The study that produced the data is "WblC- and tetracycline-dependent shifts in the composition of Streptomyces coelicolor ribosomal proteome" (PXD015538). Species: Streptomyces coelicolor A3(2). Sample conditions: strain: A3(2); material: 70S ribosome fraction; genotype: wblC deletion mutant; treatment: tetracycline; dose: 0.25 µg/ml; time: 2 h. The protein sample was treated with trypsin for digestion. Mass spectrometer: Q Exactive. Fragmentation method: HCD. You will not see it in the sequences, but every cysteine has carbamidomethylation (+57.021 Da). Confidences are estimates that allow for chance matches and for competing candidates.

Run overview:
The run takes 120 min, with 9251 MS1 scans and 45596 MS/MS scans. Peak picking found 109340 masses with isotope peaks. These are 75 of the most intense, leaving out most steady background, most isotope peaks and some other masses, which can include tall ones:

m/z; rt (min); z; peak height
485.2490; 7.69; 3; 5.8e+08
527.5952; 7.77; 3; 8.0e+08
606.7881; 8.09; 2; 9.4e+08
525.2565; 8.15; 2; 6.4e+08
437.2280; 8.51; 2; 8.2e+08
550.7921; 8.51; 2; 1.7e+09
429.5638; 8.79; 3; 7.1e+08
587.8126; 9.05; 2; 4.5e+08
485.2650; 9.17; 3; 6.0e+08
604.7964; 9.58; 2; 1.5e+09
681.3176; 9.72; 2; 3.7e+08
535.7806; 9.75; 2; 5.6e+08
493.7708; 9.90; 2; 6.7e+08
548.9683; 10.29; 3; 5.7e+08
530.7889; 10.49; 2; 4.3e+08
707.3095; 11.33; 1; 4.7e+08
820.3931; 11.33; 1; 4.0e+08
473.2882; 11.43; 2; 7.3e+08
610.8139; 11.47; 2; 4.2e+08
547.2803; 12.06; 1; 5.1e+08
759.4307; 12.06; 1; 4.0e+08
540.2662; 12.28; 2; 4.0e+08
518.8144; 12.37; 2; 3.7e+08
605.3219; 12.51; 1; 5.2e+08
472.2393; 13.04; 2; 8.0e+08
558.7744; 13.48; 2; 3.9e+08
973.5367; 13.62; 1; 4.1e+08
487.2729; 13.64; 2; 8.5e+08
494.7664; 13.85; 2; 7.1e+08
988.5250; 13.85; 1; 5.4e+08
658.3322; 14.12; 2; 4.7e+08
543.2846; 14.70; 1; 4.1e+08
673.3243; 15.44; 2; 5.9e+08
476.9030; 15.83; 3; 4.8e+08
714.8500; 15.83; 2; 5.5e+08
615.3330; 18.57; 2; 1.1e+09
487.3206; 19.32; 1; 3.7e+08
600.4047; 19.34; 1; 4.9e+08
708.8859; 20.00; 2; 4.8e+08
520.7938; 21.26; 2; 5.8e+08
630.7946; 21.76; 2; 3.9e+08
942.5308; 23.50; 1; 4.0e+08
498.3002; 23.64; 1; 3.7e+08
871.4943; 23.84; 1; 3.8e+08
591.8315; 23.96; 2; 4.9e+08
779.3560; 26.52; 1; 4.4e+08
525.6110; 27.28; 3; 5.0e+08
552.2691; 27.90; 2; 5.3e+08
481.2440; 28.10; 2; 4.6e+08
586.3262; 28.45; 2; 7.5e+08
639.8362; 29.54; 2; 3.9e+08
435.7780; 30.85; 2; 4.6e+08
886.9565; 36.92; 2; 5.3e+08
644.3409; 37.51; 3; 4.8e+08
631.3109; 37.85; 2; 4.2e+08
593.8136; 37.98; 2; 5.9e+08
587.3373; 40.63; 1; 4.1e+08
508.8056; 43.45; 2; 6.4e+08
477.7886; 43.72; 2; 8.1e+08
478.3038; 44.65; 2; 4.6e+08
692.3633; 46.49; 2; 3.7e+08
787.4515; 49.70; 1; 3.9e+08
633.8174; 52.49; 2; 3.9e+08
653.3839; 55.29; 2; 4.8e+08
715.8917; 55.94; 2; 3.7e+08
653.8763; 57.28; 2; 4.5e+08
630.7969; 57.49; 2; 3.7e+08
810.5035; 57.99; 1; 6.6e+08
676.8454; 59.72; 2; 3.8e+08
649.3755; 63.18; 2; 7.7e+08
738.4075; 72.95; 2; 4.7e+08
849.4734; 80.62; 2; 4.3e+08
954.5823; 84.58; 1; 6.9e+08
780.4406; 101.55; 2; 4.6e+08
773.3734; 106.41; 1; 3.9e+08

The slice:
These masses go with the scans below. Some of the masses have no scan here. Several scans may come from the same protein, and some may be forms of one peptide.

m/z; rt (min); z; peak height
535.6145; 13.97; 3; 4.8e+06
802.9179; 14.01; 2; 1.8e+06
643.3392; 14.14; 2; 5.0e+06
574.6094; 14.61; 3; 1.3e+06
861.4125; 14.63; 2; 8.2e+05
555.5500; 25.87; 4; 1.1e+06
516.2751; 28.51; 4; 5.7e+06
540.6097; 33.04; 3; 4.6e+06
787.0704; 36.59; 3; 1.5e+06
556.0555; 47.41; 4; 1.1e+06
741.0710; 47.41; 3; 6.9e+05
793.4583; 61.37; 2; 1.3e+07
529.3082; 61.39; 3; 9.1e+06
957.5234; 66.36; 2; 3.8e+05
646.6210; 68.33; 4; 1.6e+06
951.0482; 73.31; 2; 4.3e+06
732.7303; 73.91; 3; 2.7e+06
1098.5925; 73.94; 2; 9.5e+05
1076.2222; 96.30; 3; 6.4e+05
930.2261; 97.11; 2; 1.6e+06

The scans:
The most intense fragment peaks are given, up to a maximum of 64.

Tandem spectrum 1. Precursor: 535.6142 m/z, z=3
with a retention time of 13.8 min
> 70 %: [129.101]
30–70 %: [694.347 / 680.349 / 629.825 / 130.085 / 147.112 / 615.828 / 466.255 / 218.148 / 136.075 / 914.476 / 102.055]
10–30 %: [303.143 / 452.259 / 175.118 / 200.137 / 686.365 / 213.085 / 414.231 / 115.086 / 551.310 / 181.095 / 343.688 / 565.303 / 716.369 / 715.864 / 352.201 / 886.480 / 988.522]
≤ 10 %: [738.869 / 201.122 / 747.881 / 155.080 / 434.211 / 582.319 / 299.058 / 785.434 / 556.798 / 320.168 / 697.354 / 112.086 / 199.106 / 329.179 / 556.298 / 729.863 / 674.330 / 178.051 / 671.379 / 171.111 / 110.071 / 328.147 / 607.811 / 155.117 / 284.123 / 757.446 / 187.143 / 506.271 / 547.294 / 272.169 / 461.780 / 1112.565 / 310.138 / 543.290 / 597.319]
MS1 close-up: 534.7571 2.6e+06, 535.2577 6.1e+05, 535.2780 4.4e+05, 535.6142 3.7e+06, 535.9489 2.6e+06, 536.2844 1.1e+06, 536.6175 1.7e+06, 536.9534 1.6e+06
Interpreted peaks:
102.055	imm E
112.086	imm R-NH3
129.101	y1-H2O
130.085	y1-NH3
136.075	imm Y
147.112	y1
171.111	internal PT-CO
181.095	internal PT-H2O
199.106	internal PT
200.137	y2-H2O
201.122	y2-NH3
218.148	y2
303.143	b2-NH3
310.138	internal EPT-H2O
320.168	b2
328.147	internal EPT
329.179	y3-H2O
343.688	b5-NH3^2
352.201	b5^2
434.211	b3
466.255	b7^2
506.271	b8-NH3^2
547.294	b4
556.298	b9-H2O^2
556.798	b9-H2O^2 iso1
565.303	b9^2
629.825	b10^2
674.330	y6
686.365	b5-NH3
694.347	b11^2
729.863	b12^2
785.434	b6-NH3
914.476	b7-NH3
Possible sequences: {"YRNIRVEPTEEAK": 0.99}

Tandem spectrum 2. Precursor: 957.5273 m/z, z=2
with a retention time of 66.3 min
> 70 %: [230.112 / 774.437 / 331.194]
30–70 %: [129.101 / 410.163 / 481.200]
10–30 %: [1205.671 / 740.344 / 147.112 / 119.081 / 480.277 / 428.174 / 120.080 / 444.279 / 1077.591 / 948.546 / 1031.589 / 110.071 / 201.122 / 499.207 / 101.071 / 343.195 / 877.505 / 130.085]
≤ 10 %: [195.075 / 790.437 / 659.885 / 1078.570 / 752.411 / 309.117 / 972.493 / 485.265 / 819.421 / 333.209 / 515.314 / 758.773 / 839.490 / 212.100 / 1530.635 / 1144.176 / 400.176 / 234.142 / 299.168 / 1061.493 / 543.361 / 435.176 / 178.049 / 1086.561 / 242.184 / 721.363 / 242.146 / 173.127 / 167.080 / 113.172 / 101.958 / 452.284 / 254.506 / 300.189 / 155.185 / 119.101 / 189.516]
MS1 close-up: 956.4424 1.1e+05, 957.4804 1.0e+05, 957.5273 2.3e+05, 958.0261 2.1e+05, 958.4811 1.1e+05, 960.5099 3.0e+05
Interpreted peaks: no ion series assigned
Possible sequences: no reliable match

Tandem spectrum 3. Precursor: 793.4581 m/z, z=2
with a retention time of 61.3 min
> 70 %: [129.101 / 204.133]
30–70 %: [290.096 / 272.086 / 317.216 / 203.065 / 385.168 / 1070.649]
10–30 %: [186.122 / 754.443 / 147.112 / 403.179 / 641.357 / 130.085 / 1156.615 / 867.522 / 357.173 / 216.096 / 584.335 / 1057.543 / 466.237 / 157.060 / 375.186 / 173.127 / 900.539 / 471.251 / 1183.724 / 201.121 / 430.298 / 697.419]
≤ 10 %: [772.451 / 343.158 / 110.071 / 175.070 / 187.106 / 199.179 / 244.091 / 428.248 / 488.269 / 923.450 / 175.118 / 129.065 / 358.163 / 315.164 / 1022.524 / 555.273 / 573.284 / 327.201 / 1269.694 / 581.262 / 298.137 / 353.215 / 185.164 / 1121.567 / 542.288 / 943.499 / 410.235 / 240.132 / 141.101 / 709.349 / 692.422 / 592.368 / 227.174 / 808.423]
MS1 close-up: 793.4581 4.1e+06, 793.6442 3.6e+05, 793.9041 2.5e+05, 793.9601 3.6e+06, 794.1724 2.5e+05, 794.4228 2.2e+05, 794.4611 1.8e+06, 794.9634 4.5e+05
Interpreted peaks:
129.101	y1-H2O
130.085	y1-NH3
147.112	y1
173.127	internal SL-CO
175.070	a2
186.122	y2-H2O
187.106	y2-NH3
199.179	internal LI-CO
201.121	internal SL
203.065	b2
204.133	y2
216.096	internal EN-CO
227.174	internal LI
244.091	internal EN
272.086	b3-H2O
290.096	b3
317.216	y3
327.201	internal NVI
343.158	internal ENV
375.186	a4
385.168	b4-H2O
403.179	b4
428.248	internal GLKE
430.298	y4
471.251	internal KENV
555.273	b6-H2O
573.284	b6
592.368	y11^2
692.422	y13^2
754.443	y7-H2O
772.451	y7
900.539	y8
943.499	b9
1057.543	b10
1070.649	y10
1156.615	b11
1183.724	y11
1269.694	b12
Possible sequences: {"SDSLIGLKENVIIGK": 0.99}

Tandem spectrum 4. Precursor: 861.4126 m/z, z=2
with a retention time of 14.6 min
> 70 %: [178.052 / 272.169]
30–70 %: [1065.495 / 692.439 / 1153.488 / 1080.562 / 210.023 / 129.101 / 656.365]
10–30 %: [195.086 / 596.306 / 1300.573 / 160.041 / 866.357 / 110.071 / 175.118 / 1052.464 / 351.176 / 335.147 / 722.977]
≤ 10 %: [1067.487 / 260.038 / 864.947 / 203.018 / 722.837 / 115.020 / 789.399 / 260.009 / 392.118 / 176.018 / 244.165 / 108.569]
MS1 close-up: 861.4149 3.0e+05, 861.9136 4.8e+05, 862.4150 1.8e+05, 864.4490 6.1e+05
Interpreted peaks:
110.071	imm H
175.118	y1
335.147	y2
866.357	y7
1052.464	y9
1153.488	y10
1300.573	y11
Possible sequences: {"VKGHFTSVTAETECR": 0.90}

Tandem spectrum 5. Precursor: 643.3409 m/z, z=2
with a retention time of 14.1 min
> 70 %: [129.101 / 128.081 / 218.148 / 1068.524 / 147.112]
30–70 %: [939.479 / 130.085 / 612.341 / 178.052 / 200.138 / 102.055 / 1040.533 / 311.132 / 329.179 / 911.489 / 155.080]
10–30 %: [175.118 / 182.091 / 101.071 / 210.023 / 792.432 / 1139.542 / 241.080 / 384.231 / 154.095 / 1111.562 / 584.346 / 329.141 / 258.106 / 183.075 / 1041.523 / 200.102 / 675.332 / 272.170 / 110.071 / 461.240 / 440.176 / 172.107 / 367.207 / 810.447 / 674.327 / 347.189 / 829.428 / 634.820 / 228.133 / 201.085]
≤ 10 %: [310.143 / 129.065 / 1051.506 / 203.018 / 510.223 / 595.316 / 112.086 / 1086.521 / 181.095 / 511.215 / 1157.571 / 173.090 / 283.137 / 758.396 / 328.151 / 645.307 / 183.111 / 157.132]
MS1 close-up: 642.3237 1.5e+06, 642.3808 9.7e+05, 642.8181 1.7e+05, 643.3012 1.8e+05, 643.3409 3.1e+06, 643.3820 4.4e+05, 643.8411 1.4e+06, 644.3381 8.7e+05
Relative to scan 1, the neutral mass is about 319.15 Da lighter. Shared peaks include scan 1's y1, y2 and y6.
Interpreted peaks:
102.055	imm E
112.086	imm R-NH3
129.101	y1-H2O
130.085	y1-NH3
147.112	y1
173.090	internal EA-CO
183.075	internal EA-H2O
200.138	a2
201.085	internal EA
218.148	y2
228.133	b2
329.179	y3-H2O
347.189	y3
367.207	b3-NH3
384.231	b3
461.240	b8-H2O^2
584.346	a5
595.316	b5-NH3
612.341	b5
634.820	parent-NH3^2
674.327	y6
792.432	b7-H2O
810.447	b7
911.489	a8
939.479	b8
1040.533	y9-H2O
1041.523	y9-NH3
1051.506	b9-NH3
1068.524	b9
Possible sequences: {"NIRVEPTEEAK": 0.90}

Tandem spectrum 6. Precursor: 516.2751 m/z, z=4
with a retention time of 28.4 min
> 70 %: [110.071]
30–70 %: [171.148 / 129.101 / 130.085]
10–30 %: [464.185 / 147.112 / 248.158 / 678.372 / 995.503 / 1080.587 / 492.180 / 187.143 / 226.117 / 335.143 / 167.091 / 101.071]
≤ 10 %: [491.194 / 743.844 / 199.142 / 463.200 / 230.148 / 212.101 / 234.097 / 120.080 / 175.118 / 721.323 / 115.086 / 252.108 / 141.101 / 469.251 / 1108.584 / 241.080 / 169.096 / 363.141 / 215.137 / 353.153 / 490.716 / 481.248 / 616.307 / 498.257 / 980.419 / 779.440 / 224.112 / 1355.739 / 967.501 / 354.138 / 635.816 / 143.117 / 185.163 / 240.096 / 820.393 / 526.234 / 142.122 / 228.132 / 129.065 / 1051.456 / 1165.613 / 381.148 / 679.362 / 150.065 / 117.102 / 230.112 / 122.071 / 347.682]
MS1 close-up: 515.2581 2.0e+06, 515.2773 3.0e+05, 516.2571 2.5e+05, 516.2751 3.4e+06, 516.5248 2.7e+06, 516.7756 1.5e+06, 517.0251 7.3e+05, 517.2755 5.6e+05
Interpreted peaks:
101.071	imm Q
110.071	imm H
129.101	y1-H2O
130.085	y1-NH3
147.112	y1
171.148	a2
199.142	b2
230.148	y2-H2O
248.158	y2
252.108	internal GGH
381.148	internal EGGH
469.251	internal PASGR
678.372	y13^2
1355.739	y13
Possible sequences: {"VVQEGGHPASGRPQLMGITK": 0.60}

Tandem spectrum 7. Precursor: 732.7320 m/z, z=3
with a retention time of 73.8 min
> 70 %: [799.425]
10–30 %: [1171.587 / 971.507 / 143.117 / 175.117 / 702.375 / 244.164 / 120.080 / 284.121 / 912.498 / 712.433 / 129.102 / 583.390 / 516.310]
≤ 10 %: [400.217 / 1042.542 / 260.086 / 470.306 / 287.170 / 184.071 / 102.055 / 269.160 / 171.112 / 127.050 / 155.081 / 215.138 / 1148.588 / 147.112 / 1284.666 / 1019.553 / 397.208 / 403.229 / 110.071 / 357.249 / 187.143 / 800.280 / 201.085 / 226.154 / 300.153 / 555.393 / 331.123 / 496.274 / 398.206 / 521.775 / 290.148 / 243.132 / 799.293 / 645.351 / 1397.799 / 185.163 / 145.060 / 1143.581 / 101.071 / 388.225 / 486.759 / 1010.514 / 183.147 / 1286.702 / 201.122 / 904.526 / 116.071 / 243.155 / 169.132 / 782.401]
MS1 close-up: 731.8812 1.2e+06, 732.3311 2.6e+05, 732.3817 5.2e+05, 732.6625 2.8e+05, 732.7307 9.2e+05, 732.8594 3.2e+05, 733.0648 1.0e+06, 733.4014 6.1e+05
Interpreted peaks:
102.055	imm E
120.080	b2-NH3^2
127.050	internal SG-H2O
145.060	internal SG
155.081	internal PG
175.117	y1
187.143	internal TI-CO
201.085	internal AE
201.122	internal VT
215.138	internal TI
243.132	internal IE
260.086	internal SGD
284.121	internal PGE
300.153	internal GEL
331.123	internal SGDA
397.208	internal LPGE
400.217	y7^2
403.229	y3
470.306	b4
496.274	internal PGELV
516.310	y4
521.775	b10^2
555.393	a5
583.390	b5
645.351	y5
702.375	y6
712.433	b6
782.401	y7-NH3
799.425	y7
912.498	y8
971.507	b9
1042.542	b10
1171.587	b11
1284.666	b12
Possible sequences: {"RVTIIESGDAELLPGELVER": 0.99}

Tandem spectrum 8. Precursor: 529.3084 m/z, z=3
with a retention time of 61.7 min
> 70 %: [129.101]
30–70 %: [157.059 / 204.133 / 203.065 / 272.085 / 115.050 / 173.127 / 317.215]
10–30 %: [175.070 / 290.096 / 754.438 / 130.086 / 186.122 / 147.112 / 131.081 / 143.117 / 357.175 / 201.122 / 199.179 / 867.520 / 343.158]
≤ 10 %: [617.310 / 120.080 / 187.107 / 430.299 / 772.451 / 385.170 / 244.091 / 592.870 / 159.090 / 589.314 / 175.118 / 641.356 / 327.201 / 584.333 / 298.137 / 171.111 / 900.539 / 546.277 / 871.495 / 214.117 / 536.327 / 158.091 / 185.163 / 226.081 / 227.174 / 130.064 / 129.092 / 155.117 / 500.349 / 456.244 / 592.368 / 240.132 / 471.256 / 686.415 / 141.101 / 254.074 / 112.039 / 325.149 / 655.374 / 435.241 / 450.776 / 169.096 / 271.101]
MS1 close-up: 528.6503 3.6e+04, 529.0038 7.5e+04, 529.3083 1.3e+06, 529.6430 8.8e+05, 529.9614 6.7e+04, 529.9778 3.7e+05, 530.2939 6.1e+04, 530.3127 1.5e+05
Same neutral mass as scan 3, in a different charge state and at about the same time. The peaks in common include scan 3's b3, y1, y2, y3, y4, y7, y8 and y11^2.
Interpreted peaks:
129.101	y1-H2O
130.086	y1-NH3
147.112	y1
175.070	a2
186.122	y2-H2O
187.107	y2-NH3
203.065	b2
204.133	y2
272.085	b3-H2O
290.096	b3
317.215	y3
325.149	internal ENV-H2O
327.201	internal NVI
343.158	internal ENV
385.170	b4-H2O
430.299	y4
450.776	y8^2
456.244	internal ENVI
471.256	internal KENV
592.368	y11^2
754.438	y7-H2O
772.451	y7
900.539	y8
Possible sequences: {"SDSLIGLKENVIIGK": 0.99}

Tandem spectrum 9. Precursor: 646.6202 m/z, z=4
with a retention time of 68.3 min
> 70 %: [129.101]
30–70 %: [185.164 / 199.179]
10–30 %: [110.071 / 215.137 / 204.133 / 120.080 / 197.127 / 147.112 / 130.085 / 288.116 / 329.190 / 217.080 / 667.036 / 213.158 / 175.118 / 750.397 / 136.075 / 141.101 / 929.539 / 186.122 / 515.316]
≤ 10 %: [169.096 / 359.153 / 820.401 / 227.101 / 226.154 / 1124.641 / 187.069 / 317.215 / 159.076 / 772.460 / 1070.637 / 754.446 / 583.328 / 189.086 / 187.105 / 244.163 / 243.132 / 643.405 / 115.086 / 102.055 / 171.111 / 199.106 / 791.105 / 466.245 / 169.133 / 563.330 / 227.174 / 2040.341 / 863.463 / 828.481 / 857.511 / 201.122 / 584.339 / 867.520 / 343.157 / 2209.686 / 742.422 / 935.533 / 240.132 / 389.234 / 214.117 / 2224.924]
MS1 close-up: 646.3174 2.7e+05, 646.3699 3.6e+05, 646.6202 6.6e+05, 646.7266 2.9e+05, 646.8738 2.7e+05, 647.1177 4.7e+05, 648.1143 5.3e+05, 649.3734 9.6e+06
Interpreted peaks:
102.055	imm E
129.101	y1-H2O
130.085	y1-NH3
147.112	y1
185.164	a2
186.122	y2-H2O
187.105	y2-NH3
204.133	y2
213.158	b2
288.116	internal TDA
317.215	y3
343.157	internal ENV
359.153	internal TDAA
643.405	y6
754.446	y7-H2O
772.460	y7
828.481	y24^3
857.511	y16^2
1070.637	y10
1124.641	b22-H2O^2
Possible sequences: {"VLTDAAINAKSDSLIGLKENVIIGK selected as M+1": 0.85, "VLTDAAIN(deam)AKSDSLIGLKENVIIGK": 0.05}

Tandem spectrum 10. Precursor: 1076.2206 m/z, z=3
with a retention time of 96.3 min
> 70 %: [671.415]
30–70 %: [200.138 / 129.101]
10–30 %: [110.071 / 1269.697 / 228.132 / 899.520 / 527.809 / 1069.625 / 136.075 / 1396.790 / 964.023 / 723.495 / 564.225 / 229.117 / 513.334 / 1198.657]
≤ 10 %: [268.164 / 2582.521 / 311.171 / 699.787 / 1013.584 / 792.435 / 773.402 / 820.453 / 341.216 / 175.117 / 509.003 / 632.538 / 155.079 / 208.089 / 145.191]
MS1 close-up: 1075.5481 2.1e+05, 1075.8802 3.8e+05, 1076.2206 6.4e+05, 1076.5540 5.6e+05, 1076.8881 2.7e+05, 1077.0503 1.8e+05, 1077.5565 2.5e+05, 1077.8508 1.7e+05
Interpreted peaks:
110.071	imm H
136.075	imm Y
175.117	y1
200.138	a2
228.132	b2
229.117	internal ID
311.171	b3-H2O
671.415	y6
792.435	b8
899.520	y8
1069.625	y10
1198.657	y11
1269.697	y12
Possible sequences: {"NLTVGHGLNAATGEYVDMIAEGIIDPAKVTR selected as M+1": 0.90}

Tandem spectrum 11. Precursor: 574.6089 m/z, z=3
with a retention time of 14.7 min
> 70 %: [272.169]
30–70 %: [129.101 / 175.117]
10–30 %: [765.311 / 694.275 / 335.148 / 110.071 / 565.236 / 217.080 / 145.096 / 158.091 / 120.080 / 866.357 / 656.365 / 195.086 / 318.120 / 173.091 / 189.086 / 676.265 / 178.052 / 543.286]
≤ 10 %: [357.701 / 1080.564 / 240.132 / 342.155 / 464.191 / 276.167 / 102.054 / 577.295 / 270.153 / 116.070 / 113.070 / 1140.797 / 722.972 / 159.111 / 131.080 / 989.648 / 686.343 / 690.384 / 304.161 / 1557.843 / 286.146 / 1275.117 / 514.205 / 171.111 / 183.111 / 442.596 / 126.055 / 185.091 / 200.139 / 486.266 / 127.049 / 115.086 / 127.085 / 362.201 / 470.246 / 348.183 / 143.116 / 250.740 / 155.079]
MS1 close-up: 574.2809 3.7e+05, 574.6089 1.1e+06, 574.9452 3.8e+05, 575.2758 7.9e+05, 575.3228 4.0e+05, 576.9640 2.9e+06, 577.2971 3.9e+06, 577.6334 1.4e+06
Same neutral mass as scan 4, at another charge and at about the same time. Recurring here: that scan's y1, y2 and y7.
Interpreted peaks:
102.054	imm E
110.071	imm H
120.080	imm F
158.091	y1-NH3
175.117	y1
318.120	y2-NH3
335.148	y2
342.155	internal GHF
464.191	y3
470.246	b9-H2O^2
565.236	y4
676.265	y5-H2O
694.275	y5
765.311	y6
866.357	y7
Possible sequences: {"VKGHFTSVTAETECR": 0.98}

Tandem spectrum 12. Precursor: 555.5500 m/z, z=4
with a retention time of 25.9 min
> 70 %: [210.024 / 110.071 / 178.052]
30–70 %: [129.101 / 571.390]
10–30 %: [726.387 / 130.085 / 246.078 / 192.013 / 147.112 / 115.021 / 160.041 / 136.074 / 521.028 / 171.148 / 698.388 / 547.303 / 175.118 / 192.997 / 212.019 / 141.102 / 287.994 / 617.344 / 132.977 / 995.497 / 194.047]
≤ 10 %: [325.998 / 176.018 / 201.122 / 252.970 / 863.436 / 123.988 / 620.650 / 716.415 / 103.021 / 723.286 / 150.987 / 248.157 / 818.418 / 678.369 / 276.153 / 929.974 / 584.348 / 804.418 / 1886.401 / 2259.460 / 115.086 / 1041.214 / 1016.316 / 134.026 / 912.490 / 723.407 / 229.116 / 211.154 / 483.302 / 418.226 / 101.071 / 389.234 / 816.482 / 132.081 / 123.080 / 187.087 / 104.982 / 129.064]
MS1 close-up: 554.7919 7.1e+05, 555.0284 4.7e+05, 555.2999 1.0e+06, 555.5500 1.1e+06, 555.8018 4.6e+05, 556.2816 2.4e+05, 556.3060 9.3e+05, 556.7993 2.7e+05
Interpreted peaks:
101.071	imm Q
110.071	imm H
129.101	y1-H2O
130.085	y1-NH3
147.112	y1
201.122	y4-NH3^2
248.157	y2
483.302	b4
678.369	y13^2
698.388	a7
726.387	b7
863.436	b8
Possible sequences: {"RVVQEGGHPASGRPQLMGITK selected as M+1": 0.90}

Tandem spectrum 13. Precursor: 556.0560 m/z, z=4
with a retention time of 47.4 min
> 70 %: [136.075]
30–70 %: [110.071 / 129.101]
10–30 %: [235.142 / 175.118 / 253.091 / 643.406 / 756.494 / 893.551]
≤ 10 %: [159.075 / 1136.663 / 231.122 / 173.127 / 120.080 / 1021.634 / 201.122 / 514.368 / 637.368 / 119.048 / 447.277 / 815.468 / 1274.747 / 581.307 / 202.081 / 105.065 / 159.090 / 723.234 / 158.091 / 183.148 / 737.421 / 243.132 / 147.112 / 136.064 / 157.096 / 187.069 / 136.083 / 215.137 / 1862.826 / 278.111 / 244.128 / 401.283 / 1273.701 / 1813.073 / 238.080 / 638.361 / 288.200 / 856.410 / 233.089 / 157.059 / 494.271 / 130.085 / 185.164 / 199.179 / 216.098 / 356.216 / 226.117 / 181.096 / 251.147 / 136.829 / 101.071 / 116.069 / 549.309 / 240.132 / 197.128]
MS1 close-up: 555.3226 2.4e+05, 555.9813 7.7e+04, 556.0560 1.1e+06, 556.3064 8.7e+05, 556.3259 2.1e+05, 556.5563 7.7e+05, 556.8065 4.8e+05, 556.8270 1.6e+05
Interpreted peaks:
101.071	imm Q
110.071	imm H
129.101	internal GV-CO
136.075	imm Y
157.096	internal GV
158.091	y1-NH3
173.127	internal SI-CO
175.118	y1
201.122	internal SI
202.081	internal NS
215.137	internal IE-CO
216.098	internal SQ
235.142	a2
243.132	internal IE
244.128	internal DK
251.147	internal IH
253.091	internal HD
278.111	internal YN
288.200	y2
356.216	internal IEI
401.283	y3
447.277	y7^2
494.271	internal IHDK
514.368	y4
637.368	y10^2
643.406	y5
737.421	y12^2
756.494	y6
815.468	y14^2
893.551	y7
1021.634	y8
1136.663	y9
Possible sequences: {"VYNSQGVSIHDKHIEIIIR": 0.99}

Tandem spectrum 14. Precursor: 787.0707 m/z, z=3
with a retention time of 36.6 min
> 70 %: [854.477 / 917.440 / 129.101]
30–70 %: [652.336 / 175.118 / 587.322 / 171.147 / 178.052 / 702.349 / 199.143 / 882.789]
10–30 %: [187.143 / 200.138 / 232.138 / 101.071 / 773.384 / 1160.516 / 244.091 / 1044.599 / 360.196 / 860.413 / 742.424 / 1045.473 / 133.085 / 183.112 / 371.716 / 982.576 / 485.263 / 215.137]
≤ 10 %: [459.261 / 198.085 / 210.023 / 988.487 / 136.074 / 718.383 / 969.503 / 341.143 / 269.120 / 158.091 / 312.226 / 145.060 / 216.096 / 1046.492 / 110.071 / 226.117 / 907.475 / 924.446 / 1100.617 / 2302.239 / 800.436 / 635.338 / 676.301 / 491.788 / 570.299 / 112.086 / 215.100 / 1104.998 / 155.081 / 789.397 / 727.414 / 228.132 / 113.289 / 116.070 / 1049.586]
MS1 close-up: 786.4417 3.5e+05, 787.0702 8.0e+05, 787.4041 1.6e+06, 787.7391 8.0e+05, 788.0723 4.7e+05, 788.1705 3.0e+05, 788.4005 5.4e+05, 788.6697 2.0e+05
Interpreted peaks:
101.071	imm Q
112.086	imm R-NH3
158.091	y1-NH3
171.147	a2
175.118	y1
198.085	internal AGS-H2O
199.143	b2
216.096	internal AGS
232.138	y2
244.091	internal DGA
312.226	b3
360.196	y3
459.261	y4
485.263	b9-H2O^2
570.299	y5-NH3
587.322	y5
702.349	y6
773.384	y7
860.413	y8
917.440	y9
1100.617	b10
1160.516	y12
Possible sequences: {"VVITKDETTIVDGAGSADQVQGR": 0.99}

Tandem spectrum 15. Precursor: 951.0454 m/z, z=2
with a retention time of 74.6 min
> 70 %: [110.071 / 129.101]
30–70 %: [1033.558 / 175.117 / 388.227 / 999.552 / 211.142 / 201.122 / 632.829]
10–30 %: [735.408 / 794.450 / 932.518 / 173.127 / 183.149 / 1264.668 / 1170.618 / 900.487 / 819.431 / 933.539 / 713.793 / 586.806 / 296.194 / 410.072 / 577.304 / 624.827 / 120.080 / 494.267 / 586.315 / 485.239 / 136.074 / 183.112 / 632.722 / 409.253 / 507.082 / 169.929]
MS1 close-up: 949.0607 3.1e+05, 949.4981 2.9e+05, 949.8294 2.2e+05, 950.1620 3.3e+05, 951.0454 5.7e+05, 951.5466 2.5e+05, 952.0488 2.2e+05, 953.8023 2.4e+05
Interpreted peaks: no ion series assigned
Possible sequences: unknown

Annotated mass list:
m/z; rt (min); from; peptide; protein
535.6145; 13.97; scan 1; YRNIRVEPTEEAK; rpoC
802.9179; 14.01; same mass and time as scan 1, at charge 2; YRNIRVEPTEEAK; rpoC
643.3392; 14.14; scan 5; NIRVEPTEEAK; rpoC
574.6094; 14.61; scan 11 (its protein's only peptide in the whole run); VKGHFTSVTAETECR; Uncharacterized protein (Q9X8T3) (rests on one peptide)
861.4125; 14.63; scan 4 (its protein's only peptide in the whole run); VKGHFTSVTAETECR; Uncharacterized protein (Q9X8T3) (rests on one peptide)
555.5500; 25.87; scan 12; RVVQEGGHPASGRPQLMGITK selected as M+1; rpoC
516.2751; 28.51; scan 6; VVQEGGHPASGRPQLMGITK (uncertain); rpoC, if the peptide is right
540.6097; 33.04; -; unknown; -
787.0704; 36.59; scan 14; VVITKDETTIVDGAGSADQVQGR; groEL2
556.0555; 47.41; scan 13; VYNSQGVSIHDKHIEIIIR; rpoC
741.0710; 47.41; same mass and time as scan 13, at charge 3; VYNSQGVSIHDKHIEIIIR; rpoC
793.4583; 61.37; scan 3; SDSLIGLKENVIIGK; rpoC
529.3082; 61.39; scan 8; SDSLIGLKENVIIGK; rpoC
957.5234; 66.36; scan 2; unknown; -
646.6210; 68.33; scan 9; VLTDAAINAKSDSLIGLKENVIIGK selected as M+1; rpoC
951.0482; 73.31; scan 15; unknown; -
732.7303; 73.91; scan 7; RVTIIESGDAELLPGELVER; rpoC
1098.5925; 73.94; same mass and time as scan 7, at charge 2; RVTIIESGDAELLPGELVER; rpoC
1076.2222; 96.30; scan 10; NLTVGHGLNAATGEYVDMIAEGIIDPAKVTR selected as M+1; groEL2
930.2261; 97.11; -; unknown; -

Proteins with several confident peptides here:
- Scans 1, 3, 5, 7, 8, 9, 12 and 13: 7 peptides of DNA-directed RNA polymerase subunit beta' (rpoC, Q8CJT1). These scans cover residues 1124-1142, 1147-1166, 1175-1195, 1215-1239 and 1250-1262 of its 1299 residues. Scan 6 may belong here too.
- Scans 10 and 14: 2 peptides of Chaperonin GroEL 2 (groEL2, Q9KXU5). These scans cover residues 321-343 and 468-498 of its 541 residues.